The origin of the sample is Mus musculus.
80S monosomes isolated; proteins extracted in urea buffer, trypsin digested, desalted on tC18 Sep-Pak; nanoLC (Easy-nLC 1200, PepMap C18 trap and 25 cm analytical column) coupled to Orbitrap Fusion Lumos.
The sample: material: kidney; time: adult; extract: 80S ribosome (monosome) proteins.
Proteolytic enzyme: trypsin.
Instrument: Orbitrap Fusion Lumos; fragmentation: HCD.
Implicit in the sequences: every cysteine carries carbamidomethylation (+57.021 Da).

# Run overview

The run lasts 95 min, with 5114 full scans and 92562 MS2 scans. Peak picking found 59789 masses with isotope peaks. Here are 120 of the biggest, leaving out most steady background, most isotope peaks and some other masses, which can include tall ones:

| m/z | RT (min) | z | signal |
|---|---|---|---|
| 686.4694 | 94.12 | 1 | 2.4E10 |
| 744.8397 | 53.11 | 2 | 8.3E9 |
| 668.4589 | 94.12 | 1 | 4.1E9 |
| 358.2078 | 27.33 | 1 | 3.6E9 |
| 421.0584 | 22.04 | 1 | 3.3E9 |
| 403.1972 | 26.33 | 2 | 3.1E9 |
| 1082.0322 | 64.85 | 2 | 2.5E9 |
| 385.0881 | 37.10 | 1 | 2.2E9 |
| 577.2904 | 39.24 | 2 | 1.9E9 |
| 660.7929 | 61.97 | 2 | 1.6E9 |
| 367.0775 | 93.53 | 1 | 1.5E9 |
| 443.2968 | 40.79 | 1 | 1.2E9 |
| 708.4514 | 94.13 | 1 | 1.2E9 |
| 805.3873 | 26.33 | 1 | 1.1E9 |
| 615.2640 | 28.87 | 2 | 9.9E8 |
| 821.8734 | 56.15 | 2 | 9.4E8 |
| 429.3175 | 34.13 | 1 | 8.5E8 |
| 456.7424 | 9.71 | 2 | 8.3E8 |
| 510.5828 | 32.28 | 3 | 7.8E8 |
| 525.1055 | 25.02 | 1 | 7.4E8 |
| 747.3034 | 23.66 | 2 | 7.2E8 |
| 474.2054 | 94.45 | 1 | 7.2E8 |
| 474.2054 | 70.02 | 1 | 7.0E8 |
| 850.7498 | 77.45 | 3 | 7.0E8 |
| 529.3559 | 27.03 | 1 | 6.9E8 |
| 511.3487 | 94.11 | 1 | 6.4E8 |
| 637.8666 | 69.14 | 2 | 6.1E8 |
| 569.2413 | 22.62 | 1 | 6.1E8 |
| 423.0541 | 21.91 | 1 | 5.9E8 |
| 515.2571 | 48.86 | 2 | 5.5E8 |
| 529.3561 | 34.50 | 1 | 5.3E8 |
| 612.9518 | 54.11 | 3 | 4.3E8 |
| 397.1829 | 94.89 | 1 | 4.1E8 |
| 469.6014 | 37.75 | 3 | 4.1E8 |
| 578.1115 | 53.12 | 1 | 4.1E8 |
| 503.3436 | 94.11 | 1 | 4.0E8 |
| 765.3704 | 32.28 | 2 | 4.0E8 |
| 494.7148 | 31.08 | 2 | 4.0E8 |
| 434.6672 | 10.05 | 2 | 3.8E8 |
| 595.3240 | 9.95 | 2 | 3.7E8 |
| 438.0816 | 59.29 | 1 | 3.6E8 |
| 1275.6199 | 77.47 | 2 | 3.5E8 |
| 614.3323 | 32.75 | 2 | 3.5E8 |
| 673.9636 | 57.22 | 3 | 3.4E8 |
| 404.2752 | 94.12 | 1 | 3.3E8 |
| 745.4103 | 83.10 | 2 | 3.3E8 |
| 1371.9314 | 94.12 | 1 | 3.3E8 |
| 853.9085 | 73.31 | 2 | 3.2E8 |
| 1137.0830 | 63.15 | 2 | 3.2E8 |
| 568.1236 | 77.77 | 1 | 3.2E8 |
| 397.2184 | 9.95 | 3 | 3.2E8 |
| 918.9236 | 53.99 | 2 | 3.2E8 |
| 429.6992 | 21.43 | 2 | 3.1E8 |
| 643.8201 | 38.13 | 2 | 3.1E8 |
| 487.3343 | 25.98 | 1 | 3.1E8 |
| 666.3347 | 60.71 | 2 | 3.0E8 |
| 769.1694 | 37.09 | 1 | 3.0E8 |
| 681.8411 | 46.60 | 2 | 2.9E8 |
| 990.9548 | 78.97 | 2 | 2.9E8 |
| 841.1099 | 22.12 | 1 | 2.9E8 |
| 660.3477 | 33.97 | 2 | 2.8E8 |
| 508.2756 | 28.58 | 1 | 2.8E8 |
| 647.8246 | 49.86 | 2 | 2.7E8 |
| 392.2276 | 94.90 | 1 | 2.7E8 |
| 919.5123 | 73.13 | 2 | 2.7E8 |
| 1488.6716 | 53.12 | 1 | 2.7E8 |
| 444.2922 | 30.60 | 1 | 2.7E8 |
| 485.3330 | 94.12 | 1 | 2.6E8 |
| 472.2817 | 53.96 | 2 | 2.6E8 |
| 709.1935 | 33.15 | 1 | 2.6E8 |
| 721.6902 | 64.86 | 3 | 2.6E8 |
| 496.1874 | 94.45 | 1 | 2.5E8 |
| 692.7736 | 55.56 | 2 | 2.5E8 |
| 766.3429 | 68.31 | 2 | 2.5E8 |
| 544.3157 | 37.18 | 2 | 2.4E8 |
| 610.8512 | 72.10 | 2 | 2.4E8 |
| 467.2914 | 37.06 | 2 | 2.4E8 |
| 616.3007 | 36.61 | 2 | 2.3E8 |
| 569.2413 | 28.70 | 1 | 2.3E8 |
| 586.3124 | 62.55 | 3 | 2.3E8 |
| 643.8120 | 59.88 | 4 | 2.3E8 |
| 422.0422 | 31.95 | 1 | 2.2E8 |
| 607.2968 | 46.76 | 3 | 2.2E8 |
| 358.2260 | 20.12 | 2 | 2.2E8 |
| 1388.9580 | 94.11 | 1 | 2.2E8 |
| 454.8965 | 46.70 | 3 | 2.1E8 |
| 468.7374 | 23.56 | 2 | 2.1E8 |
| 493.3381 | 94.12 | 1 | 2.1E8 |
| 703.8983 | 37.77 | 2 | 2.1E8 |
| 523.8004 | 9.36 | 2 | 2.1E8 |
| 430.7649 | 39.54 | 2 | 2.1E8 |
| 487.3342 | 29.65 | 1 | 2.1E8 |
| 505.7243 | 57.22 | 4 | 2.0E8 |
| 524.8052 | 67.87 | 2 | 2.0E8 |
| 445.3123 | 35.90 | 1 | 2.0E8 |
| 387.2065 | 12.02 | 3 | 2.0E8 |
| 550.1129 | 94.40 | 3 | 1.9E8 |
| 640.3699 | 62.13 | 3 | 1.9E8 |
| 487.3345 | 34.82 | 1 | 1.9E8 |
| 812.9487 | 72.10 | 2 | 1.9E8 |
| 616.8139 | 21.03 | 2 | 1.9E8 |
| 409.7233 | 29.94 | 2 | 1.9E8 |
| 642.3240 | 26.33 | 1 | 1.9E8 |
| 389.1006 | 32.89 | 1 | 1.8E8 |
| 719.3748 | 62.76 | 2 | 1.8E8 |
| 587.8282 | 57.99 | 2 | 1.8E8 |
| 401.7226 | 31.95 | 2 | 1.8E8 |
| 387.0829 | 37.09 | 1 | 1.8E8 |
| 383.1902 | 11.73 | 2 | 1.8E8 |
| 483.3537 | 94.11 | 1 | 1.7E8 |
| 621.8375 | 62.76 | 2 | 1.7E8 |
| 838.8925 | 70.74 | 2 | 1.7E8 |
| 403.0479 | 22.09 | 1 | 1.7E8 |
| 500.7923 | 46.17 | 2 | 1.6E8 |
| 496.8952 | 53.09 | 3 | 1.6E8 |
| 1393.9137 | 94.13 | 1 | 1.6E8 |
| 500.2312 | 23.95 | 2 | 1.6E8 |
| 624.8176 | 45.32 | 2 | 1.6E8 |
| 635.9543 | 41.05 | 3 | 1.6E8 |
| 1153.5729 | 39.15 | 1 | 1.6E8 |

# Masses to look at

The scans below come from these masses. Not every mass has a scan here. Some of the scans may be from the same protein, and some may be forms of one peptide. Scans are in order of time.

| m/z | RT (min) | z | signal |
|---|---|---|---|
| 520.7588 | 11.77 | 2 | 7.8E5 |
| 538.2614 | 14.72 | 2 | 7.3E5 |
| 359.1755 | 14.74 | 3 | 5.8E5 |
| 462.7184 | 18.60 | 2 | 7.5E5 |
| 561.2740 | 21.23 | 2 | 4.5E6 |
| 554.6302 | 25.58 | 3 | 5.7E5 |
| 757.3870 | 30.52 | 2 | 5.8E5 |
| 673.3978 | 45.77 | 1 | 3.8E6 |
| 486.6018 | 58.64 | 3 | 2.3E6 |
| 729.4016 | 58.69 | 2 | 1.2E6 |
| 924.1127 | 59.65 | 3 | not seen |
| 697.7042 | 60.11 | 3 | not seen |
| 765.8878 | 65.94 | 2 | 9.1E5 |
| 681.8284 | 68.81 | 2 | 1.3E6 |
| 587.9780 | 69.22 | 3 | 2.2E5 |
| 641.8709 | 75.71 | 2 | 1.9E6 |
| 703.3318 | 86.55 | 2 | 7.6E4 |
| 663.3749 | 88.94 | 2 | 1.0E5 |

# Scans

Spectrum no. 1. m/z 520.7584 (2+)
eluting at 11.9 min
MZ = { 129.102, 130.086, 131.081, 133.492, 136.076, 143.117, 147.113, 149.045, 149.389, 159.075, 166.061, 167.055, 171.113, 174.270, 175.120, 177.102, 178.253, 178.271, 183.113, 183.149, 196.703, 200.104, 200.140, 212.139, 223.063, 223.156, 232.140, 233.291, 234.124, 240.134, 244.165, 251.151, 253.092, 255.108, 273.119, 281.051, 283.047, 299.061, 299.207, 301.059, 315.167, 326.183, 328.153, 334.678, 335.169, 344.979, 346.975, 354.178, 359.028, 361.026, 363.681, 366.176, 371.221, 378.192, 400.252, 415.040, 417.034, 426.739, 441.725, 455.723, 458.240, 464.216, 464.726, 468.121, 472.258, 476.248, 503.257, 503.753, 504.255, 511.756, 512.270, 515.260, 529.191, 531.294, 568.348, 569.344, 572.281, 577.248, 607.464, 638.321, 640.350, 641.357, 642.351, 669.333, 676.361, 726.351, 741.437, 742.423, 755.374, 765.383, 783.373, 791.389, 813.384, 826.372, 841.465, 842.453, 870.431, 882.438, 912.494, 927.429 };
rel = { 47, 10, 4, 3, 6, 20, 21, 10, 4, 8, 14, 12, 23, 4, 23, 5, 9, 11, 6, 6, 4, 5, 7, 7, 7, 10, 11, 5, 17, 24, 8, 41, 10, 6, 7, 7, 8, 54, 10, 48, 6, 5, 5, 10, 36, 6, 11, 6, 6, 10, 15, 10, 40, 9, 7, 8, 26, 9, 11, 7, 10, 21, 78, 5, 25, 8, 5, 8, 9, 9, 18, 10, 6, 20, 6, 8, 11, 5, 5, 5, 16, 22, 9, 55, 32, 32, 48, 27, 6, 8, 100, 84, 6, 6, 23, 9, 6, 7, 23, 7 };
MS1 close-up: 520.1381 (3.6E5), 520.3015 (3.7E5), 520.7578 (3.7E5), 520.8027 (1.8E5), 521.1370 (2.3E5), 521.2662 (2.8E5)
Proposed peptides:
1. GTVGGPGGPEGR - secure, 99%
Protein: Solute carrier family 12 member 9 (Slc12a9, Q99MR3)
Peak labels:
y9: 783.373
y7: 669.333
y7²⁺: 335.169
y8: 726.351
b3-H2O: 240.134
y1: 175.120
y8²⁺: 363.681
y6: 572.281
y10²⁺: 441.725
y2: 232.140
y5: 515.260
y4: 458.240
parent-H2O²⁺: 511.756
b2: 159.075
y10: 882.438
b4: 315.167
b5-H2O: 354.178
a2: 131.081
Probable second peptide in the scan: KAVTPAPPMK/2 at m/z 520.30, with y1 147.113, b2 200.140, b3 299.207, y4 472.258, b6 568.348, y6 640.350

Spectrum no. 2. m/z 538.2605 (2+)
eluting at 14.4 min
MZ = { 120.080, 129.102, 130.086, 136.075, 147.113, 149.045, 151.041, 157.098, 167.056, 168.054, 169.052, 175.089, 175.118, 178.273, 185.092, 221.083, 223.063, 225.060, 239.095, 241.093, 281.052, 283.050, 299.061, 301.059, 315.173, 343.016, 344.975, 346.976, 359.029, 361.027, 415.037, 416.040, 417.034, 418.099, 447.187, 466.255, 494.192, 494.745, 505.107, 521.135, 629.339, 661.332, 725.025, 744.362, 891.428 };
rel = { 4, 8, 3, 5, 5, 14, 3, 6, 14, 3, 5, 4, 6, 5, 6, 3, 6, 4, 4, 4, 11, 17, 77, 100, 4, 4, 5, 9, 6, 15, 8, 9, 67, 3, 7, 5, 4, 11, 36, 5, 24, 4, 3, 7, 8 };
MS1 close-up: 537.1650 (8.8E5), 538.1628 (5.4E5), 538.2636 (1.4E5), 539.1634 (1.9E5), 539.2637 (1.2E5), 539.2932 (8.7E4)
Proposed peptides:
1. SPFDPDNKR - probable, 90%
Protein: Sarcosine dehydrogenase, mitochondrial (Sardh, Q99LB7)
Peak labels:
y5: 629.339
y8²⁺: 494.745
y7: 891.428
y6: 744.362
b4: 447.187
y1: 175.118
a2: 157.098
b2: 185.092
imm F: 120.080
y5²⁺: 315.173

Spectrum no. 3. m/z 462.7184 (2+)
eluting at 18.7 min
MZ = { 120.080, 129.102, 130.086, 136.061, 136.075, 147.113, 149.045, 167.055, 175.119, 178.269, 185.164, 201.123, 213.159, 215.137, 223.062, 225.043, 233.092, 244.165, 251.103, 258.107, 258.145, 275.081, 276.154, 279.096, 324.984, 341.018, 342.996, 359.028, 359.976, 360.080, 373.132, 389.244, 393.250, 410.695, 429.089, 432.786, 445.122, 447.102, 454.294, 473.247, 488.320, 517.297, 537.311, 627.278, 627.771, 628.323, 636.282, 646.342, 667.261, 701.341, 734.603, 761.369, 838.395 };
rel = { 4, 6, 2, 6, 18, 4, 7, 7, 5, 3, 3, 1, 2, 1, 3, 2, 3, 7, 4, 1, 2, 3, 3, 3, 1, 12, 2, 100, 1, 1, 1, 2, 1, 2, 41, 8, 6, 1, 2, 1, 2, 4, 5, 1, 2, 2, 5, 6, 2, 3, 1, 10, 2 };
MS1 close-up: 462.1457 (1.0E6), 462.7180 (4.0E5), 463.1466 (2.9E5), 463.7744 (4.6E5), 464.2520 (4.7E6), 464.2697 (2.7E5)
Proposed peptides:
1. YDEGAIEK - secure, 99%
Protein: Succinyl-CoA:glutarate CoA-transferase (Sugct, Q7TNE1)
Peak labels:
imm Y: 136.075
y7: 761.369
y1-H2O: 129.102
y6: 646.342
y1: 147.113
a2: 251.103
y5: 517.297
b2: 279.096
y2: 276.154
y3: 389.244
y6-H2O: 628.323
y1-NH3: 130.086
y2-H2O: 258.145

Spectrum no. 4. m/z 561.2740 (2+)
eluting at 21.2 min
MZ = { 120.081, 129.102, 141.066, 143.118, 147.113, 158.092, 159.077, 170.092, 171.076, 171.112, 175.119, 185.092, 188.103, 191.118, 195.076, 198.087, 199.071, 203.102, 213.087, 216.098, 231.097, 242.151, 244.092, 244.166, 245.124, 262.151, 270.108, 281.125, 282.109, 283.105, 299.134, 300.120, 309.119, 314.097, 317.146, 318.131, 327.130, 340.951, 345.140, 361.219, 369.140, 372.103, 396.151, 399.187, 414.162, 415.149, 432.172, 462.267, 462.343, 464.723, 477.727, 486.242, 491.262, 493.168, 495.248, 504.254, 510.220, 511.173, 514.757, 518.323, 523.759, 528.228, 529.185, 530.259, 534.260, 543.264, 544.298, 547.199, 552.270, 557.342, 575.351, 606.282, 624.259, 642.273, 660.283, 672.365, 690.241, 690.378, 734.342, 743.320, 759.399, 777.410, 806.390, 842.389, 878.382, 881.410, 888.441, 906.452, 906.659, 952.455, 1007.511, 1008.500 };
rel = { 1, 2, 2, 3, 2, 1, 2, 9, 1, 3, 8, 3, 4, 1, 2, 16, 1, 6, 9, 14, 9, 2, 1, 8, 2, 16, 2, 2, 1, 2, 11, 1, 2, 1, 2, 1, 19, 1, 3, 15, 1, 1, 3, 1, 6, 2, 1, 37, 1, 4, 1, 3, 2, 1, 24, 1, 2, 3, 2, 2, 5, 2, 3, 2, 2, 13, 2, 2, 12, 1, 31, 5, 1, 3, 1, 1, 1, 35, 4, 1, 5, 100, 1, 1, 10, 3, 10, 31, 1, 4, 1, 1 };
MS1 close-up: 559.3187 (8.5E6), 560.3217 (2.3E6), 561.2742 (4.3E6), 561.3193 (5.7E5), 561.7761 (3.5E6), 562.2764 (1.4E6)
Proposed peptides:
1. GGTESDLTVSR - secure, 99%
Protein: Sarcosine dehydrogenase, mitochondrial (Sardh, Q99LB7)
Peak labels:
y7: 777.410
y4: 462.267
y6: 690.378
y5: 575.351
y8: 906.452
y9-H2O²⁺: 495.248
b4-H2O: 327.130
y2: 262.151
b3-H2O: 198.087
y3: 361.219
b3: 216.098
parent-H2O²⁺: 552.270
y8-H2O: 888.441
internal TE-H2O: 213.087
internal TE: 231.097
y1: 175.119
internal TE-CO: 203.102
b5-H2O: 414.162
y7-H2O: 759.399
y10-H2O²⁺: 523.759
a3: 188.103
b4: 345.140
b6-H2O: 529.185
b7-H2O: 642.273
a4: 317.146
internal GT: 159.077
internal GT-H2O: 141.066
y2-NH3: 245.124
b6: 547.199
internal TES-H2O: 300.120
b5: 432.172
y9²⁺: 504.254
b9-H2O: 842.389
y5-H2O: 557.342
b8-H2O: 743.320
internal TES: 318.131
y6-H2O: 672.365
b7: 660.283
y1-NH3: 158.092

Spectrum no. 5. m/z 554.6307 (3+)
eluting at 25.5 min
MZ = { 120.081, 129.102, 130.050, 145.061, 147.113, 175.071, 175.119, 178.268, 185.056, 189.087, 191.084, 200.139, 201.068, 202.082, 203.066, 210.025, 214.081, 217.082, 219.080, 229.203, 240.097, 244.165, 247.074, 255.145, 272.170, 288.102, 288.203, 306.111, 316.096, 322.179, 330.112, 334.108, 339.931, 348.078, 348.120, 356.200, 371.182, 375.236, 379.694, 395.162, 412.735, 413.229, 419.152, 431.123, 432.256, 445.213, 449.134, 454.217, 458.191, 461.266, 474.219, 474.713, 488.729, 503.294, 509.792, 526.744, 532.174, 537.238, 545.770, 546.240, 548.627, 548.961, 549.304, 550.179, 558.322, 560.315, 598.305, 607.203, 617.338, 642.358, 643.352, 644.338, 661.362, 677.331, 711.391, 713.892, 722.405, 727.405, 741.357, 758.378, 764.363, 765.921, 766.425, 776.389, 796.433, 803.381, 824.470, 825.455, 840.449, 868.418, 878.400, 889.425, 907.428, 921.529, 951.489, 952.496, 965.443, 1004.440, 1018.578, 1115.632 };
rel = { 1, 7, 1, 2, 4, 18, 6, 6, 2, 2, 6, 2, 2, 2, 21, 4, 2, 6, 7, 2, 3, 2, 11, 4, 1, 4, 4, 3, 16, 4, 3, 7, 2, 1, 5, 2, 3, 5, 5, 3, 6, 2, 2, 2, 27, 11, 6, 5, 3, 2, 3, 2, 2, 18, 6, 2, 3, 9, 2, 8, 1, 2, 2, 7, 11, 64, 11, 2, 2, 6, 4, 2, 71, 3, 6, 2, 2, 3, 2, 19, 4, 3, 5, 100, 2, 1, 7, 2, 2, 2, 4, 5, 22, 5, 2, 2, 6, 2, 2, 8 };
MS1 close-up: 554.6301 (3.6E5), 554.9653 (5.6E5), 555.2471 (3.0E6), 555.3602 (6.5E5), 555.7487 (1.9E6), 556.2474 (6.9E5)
Proposed peptides:
1. MSEAKPPPLLGQHTR - secure, 99%
Protein: Succinyl-CoA:glutarate CoA-transferase (Sugct, Q7TNE1)
Peak labels:
y10²⁺: 558.322
y5: 598.305
y10: 1115.632
y7: 824.470
b2: 219.080
y9²⁺: 509.792
y7²⁺: 412.735
y1: 175.119
a2: 191.084
y6: 711.391
y14²⁺+i: 766.425
b3: 348.120
y8: 921.529
y14²⁺: 765.921
b3-H2O: 330.112
b7²⁺: 371.182
y10-H2O²⁺: 549.304
y6²⁺: 356.200
y9: 1018.578
parent-NH3³⁺: 548.961
y3: 413.229
b9+i: 952.496
b9: 951.489
b7: 741.357
b2-H2O: 201.068
y13²⁺: 722.405
b4: 419.152
y13-NH3²⁺: 713.892
y8²⁺: 461.266
parent-H2O³⁺: 548.627

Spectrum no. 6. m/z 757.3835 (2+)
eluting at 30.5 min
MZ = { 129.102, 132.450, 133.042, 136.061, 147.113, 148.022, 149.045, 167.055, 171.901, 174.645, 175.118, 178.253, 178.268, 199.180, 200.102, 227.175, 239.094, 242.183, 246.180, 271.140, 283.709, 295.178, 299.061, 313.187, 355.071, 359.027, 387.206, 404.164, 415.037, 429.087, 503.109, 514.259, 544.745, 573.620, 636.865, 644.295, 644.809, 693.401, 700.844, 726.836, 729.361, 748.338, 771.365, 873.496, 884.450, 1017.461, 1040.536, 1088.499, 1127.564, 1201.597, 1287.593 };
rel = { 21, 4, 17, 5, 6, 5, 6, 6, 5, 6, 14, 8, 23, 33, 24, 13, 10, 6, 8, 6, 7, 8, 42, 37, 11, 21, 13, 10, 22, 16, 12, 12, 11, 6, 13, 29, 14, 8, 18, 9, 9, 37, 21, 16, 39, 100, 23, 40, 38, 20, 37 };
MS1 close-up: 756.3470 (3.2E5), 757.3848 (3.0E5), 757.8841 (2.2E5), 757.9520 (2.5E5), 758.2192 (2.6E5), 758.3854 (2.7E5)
Proposed peptides:
1. LLCSGVIEQHETK - secure, 99%
Protein: Succinyl-CoA:glutarate CoA-transferase (Sugct, Q7TNE1)
Peak labels:
y7: 884.450
y10: 1127.564
y11: 1287.593
a2: 199.180
y11²⁺: 644.295
y9: 1040.536
y6: 771.365
y1-H2O: 129.102
y12²⁺: 700.844
imm C(cam): 133.042
b2: 227.175
b3: 387.206
y4: 514.259
y1: 147.113

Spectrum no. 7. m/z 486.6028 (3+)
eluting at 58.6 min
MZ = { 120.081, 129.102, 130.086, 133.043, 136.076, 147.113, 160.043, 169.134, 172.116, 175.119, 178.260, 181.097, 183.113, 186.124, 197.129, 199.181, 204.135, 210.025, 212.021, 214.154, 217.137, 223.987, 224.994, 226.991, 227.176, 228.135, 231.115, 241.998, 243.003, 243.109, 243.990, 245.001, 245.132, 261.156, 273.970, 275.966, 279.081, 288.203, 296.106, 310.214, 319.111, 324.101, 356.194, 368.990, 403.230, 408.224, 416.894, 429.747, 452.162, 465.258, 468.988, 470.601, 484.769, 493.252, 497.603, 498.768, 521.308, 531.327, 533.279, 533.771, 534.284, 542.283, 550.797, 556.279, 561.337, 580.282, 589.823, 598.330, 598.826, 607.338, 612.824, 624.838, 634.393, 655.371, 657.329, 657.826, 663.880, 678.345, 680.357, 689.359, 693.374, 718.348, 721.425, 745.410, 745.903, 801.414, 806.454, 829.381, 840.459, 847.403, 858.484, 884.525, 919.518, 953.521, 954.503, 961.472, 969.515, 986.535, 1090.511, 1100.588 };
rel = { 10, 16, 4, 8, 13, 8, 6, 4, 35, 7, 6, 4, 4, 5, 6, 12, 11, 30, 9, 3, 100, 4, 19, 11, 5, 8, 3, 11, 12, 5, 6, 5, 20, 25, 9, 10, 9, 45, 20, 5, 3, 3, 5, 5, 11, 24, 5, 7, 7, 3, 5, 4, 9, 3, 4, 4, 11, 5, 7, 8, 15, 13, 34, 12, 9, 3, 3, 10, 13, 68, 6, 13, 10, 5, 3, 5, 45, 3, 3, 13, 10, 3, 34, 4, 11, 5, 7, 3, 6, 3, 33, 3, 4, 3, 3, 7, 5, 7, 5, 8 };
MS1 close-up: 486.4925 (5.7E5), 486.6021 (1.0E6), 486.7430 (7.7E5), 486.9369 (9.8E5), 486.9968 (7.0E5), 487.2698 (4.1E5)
Proposed peptides:
1. MLLNQHSLLFGGK - secure, 99%
Protein: [Pyruvate dehydrogenase (acetyl-transferring)] kinase isozyme 1, mitochondrial (Pdk1, Q8BFP9)
Peak labels:
a2: 217.137
y11²⁺: 607.338
y12²⁺: 663.880
y7: 721.425
y10²⁺: 550.797
y8: 858.484
y3: 261.156
y4: 408.224
b2: 245.132
y1-H2O: 129.102
y11-NH3²⁺: 598.826
y10-NH3²⁺: 542.283
internal LL-CO: 199.181
y5: 521.308
y2: 204.135
y11-H2O²⁺: 598.330
y6: 634.393
imm F: 120.081
y9-H2O²⁺: 484.769
y1: 147.113
y10: 1100.588
internal LN: 228.135
y9: 986.535
y8²⁺: 429.747
y12-NH3²⁺: 655.371
internal NQ: 243.109
internal LNQ: 356.194
internal LL: 227.176
y2-H2O: 186.124
y9-NH3: 969.515
y1-NH3: 130.086
internal LNQH: 493.252

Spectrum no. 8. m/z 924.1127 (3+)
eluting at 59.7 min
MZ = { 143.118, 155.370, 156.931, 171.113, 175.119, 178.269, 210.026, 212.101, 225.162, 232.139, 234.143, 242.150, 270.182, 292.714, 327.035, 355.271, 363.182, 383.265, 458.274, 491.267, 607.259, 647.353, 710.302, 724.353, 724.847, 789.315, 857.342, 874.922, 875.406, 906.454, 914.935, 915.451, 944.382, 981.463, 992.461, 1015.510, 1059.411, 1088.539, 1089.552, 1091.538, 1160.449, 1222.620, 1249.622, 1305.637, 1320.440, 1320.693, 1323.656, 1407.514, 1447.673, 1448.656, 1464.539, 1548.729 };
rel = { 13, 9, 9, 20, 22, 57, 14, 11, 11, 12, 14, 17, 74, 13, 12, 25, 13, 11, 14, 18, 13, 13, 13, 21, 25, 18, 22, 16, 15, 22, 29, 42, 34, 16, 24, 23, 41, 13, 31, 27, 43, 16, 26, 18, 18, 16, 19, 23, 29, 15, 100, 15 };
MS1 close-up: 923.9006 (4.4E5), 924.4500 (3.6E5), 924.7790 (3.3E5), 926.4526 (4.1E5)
Proposed peptides:
1. VAAVETEHGSIQTPCVVNCAGVWASK - probable, 90%
Protein: Sarcosine dehydrogenase, mitochondrial (Sardh, Q99LB7)
Peak labels:
y13: 1447.673
y10: 1091.538
y9: 992.461
y13²⁺: 724.353
b2: 171.113
b13: 1323.656
y4: 491.267
b13-H2O: 1305.637
b3: 242.150
b12: 1222.620
b10: 981.463
y14: 1548.729
y2: 234.143
a2: 143.118
y6: 647.353

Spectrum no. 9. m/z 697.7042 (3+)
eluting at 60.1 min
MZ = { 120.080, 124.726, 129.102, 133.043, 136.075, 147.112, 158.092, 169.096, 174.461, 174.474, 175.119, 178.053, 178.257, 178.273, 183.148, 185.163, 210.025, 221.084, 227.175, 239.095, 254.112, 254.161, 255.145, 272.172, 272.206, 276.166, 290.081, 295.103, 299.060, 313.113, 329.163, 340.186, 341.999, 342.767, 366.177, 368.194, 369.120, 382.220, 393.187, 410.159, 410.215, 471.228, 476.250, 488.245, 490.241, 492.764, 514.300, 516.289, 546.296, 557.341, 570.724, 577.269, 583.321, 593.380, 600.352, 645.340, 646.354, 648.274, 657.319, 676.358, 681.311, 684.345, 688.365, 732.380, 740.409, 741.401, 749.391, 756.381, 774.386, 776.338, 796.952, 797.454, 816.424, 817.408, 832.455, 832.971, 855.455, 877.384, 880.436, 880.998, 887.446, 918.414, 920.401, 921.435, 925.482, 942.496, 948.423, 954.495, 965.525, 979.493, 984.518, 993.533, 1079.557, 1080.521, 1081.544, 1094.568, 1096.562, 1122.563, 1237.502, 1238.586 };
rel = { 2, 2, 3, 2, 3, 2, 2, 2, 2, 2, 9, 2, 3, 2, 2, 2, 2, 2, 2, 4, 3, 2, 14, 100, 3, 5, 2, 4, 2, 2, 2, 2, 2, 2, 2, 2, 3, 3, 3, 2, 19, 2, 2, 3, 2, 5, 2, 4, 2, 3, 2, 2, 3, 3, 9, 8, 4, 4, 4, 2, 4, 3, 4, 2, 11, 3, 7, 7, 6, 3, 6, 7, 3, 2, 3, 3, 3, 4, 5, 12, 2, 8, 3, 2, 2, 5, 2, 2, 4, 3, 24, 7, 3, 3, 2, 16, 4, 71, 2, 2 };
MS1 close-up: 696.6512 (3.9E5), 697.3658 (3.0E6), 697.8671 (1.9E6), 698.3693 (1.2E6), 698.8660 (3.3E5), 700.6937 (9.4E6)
Proposed peptides:
1. EGGSPALSTLFPPPRAPGSPR - probable, 90%
Protein: Solute carrier family 12 member 9 (Slc12a9, Q99MR3)
Peak labels:
y2: 272.172
y2-NH3: 255.145
y17²⁺: 880.998
y7: 740.409
y1: 175.119
y15²⁺+i: 797.454
y15²⁺: 796.952
y13-NH3²⁺: 688.365
b8-H2O: 681.311
y10²⁺: 516.289
y16²⁺: 832.455
internal RAPG: 382.220
y1-NH3: 158.092
b5-H2O: 410.159
y2-H2O: 254.161
b4-H2O: 313.113
imm F: 120.080

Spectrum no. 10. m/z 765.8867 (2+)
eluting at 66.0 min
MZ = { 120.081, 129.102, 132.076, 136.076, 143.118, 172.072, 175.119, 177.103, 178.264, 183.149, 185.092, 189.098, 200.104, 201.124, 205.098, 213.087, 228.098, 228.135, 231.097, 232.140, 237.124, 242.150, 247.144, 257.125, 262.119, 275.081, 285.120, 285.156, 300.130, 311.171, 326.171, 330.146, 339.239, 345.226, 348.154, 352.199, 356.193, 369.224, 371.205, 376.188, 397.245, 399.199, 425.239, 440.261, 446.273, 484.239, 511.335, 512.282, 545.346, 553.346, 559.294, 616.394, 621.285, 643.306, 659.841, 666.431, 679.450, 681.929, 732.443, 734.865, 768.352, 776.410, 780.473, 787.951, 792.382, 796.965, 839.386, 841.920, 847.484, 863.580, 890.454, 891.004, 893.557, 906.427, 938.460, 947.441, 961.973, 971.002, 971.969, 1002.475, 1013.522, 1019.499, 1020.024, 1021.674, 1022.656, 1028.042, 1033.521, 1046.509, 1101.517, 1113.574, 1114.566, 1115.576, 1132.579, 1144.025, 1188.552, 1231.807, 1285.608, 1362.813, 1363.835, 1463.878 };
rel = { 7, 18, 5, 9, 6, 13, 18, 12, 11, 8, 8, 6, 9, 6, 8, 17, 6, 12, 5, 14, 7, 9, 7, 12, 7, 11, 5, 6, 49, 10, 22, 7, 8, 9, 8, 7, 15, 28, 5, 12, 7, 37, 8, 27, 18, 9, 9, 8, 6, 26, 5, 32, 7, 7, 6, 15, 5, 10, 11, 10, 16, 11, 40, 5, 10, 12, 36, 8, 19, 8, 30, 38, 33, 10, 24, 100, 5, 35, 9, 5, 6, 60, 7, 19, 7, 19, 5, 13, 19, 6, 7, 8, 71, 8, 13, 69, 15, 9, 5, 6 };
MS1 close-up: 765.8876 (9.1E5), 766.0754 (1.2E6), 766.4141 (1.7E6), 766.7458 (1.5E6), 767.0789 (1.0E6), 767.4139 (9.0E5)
Proposed peptides:
1. (+43.01)-GAQVIENCAVTGIR - probable, 90%
Protein: Sarcosine dehydrogenase, mitochondrial (Sardh, Q99LB7)
Peak labels:
y10: 1132.579
y9: 1019.499
b3: 300.130
b4: 399.199
y8: 890.454
y1: 175.119
y4: 446.273
b2: 172.072
y7: 776.410
y3: 345.226
b5: 512.282
y10-H2O+i: 1115.576
y10-H2O: 1114.566
y5: 545.346
y9-NH3: 1002.475
a4: 371.205

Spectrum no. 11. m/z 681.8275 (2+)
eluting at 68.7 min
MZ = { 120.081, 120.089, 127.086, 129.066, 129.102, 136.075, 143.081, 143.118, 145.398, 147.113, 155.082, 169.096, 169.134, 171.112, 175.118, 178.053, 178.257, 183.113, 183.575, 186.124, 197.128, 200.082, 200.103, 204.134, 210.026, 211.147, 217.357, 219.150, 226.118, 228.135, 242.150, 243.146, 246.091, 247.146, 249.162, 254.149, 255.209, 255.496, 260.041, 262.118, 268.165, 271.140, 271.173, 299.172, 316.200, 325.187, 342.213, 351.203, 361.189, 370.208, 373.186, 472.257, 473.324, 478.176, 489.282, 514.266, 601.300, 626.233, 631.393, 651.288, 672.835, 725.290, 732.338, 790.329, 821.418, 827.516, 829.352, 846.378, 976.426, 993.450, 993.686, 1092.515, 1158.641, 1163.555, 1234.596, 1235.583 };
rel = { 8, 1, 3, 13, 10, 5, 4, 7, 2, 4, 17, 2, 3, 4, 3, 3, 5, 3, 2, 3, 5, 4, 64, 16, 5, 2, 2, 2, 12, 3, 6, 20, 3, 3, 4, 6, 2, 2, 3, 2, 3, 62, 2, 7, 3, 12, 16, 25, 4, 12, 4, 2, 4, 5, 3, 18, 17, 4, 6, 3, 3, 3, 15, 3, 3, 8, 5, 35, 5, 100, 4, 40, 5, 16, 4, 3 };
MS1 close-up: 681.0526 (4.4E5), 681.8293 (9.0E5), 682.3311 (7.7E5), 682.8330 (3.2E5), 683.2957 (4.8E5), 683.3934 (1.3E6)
Proposed peptides:
1. GAAAVFNMSYFGK - secure, 99%
Protein: Sarcosine dehydrogenase, mitochondrial (Sardh, Q99LB7)
Peak labels:
y8: 993.450
b3: 200.103
b4: 271.140
y9: 1092.515
y7: 846.378
y3: 351.203
a4: 243.146
y4: 514.266
y5: 601.300
y2: 204.134
y10: 1163.555
a5: 342.213
y6: 732.338
b2: 129.066
b5: 370.208
y1-H2O: 129.102
imm F: 120.081
internal AV-CO: 143.118
internal AAV: 242.150
y7-NH3: 829.352
imm Y: 136.075
y8-NH3: 976.426
y11: 1234.596
internal AV: 171.112
internal VFN: 361.189
internal AA: 143.081
y1: 147.113
internal VF: 247.146
internal NM: 246.091
y2-H2O: 186.124
internal VF-CO: 219.150
internal FN: 262.118

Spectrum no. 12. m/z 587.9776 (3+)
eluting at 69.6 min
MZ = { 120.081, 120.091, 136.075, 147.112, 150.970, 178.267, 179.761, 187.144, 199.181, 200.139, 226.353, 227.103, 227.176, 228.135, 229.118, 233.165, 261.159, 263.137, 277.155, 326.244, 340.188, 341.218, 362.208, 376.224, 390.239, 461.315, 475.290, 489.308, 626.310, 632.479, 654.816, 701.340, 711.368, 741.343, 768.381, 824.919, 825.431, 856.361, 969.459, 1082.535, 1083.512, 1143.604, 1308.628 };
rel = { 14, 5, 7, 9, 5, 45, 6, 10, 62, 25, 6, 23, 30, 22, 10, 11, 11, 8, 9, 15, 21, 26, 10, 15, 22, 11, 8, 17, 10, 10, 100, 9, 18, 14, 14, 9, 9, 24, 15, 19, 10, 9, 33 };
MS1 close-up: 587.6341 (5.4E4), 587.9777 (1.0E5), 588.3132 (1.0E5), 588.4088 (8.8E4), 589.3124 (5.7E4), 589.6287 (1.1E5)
Proposed peptides:
1. ILNLPELIDDCKYR - secure, 99%
Protein: Succinyl-CoA:glutarate CoA-transferase (Sugct, Q7TNE1)
Peak labels:
y10²⁺: 654.816
a2: 199.181
y10: 1308.628
b2: 227.176
b3: 341.218
internal LN-CO: 200.139
y6: 856.361
internal PE: 227.103
internal LN: 228.135
internal LPE: 340.188
y8: 1082.535
y11²⁺: 711.368
y7: 969.459
y12²⁺: 768.381
y5: 741.343
y4: 626.310
internal ID: 229.118
y13²⁺: 824.919
imm Y: 136.075

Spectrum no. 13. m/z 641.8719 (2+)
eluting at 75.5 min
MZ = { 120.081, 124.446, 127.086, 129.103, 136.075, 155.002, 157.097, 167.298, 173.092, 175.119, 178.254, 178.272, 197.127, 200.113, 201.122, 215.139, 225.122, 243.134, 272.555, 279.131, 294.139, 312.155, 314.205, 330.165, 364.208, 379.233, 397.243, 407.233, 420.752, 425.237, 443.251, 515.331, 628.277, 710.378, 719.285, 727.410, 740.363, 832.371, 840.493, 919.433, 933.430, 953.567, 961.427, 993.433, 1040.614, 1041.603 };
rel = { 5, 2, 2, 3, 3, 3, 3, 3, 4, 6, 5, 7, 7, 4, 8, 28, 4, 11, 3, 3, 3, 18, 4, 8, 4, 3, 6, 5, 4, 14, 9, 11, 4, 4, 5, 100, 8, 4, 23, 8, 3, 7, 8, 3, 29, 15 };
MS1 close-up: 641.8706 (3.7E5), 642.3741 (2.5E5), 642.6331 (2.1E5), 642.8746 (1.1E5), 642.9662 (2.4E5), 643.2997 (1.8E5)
Proposed peptides:
1. EISLLPDNLLR - secure, 99%
Protein: [Pyruvate dehydrogenase (acetyl-transferring)] kinase isozyme 1, mitochondrial (Pdk1, Q8BFP9)
Peak labels:
y6: 727.410
y9: 1040.614
a2: 215.139
y7: 840.493
b3-H2O: 312.155
b4-H2O: 425.237
b2: 243.134
y4: 515.331
b4: 443.251
internal IS: 201.122
b3: 330.165
y8: 953.567
y1: 175.119
y6²⁺: 364.208
y6-NH3: 710.378
y7²⁺: 420.752
b2-H2O: 225.122
internal ISL: 314.205

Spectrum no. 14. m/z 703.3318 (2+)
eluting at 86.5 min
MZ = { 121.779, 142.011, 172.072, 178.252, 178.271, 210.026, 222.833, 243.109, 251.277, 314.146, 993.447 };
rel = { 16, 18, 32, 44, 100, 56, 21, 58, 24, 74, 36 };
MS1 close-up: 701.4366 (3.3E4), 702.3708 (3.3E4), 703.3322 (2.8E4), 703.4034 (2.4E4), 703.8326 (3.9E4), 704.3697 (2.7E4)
Proposed peptides:
1. (+43.01)-GAAAVFNMSYFGK - uncertain, 40%
Protein: Sarcosine dehydrogenase, mitochondrial (Sardh, Q99LB7), if the peptide is right
Peak labels:
b4: 314.146
b3: 243.109
y8: 993.447
b2: 172.072

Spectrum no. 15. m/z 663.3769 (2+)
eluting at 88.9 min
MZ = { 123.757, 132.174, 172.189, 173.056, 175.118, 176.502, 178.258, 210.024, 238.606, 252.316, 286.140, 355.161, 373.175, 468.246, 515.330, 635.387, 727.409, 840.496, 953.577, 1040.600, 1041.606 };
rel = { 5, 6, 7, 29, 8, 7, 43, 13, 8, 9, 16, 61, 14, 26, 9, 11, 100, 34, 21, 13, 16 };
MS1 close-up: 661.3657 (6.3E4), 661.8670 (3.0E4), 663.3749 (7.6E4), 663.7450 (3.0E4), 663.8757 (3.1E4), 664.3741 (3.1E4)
Against scan 13, this peptide measures about 43.01 Da heavier. Recurring here: scan 13's y1, y4, y6, y7, y8 and y9. Shifted by that mass: that scan's b2 to 286.140, b3 to 373.175.
Proposed peptides:
1. (+43.01)-EISLLPDNLLR - probable, 90%
Protein: [Pyruvate dehydrogenase (acetyl-transferring)] kinase isozyme 1, mitochondrial (Pdk1, Q8BFP9)
Peak labels:
y6: 727.409
b3-H2O: 355.161
y7: 840.496
b1: 173.056
b4-H2O: 468.246
y8: 953.577
y9+i: 1041.606
b2: 286.140
b3: 373.175
y9: 1040.600
y4: 515.330
y1: 175.118

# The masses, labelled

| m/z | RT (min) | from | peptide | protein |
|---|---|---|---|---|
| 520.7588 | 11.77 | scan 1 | GTVGGPGGPEGR | Slc12a9 |
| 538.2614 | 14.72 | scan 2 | SPFDPDNKR | Sardh |
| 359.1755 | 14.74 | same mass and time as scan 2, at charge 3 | SPFDPDNKR | Sardh |
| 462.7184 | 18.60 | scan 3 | YDEGAIEK | Sugct |
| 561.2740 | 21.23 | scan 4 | GGTESDLTVSR | Sardh |
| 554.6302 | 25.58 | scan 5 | MSEAKPPPLLGQHTR | Sugct |
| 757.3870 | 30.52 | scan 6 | LLCSGVIEQHETK | Sugct |
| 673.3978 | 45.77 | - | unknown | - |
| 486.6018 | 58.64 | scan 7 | MLLNQHSLLFGGK | Pdk1 |
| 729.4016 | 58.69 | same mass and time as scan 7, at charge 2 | MLLNQHSLLFGGK | Pdk1 |
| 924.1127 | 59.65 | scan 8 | VAAVETEHGSIQTPCVVNCAGVWASK | Sardh |
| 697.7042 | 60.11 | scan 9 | EGGSPALSTLFPPPRAPGSPR | Slc12a9 |
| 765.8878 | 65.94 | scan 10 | (+43.01)-GAQVIENCAVTGIR | Sardh |
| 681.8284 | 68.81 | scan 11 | GAAAVFNMSYFGK | Sardh |
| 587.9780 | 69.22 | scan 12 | ILNLPELIDDCKYR | Sugct |
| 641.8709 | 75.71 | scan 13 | EISLLPDNLLR | Pdk1 |
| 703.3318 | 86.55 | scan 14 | (+43.01)-GAAAVFNMSYFGK (only a guess) | Sardh, if the peptide is right |
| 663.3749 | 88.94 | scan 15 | (+43.01)-EISLLPDNLLR | Pdk1 |

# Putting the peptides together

- Scans 1 and 9: 2 peptides of Solute carrier family 12 member 9 (Slc12a9, Q99MR3). These scans cover residues 656-676 and 847-858 of its 914 residues.
- Scans 2, 4, 8, 10 and 11: 5 peptides of Sarcosine dehydrogenase, mitochondrial (Sardh, Q99LB7). These scans cover residues 229-242, 253-278, 567-579, 616-626 and 906-914 of its 919 residues. Scan 14 may belong here too.
- Scans 3, 5, 6 and 12: 4 peptides of Succinyl-CoA:glutarate CoA-transferase (Sugct, Q7TNE1). These scans cover residues 295-308, 393-407 and 416-436 of its 436 residues.
- Scans 7, 13 and 15: 2 peptides of [Pyruvate dehydrogenase (acetyl-transferring)] kinase isozyme 1, mitochondrial (Pdk1, Q8BFP9). These scans cover residues 93-103 and 193-205 of its 434 residues.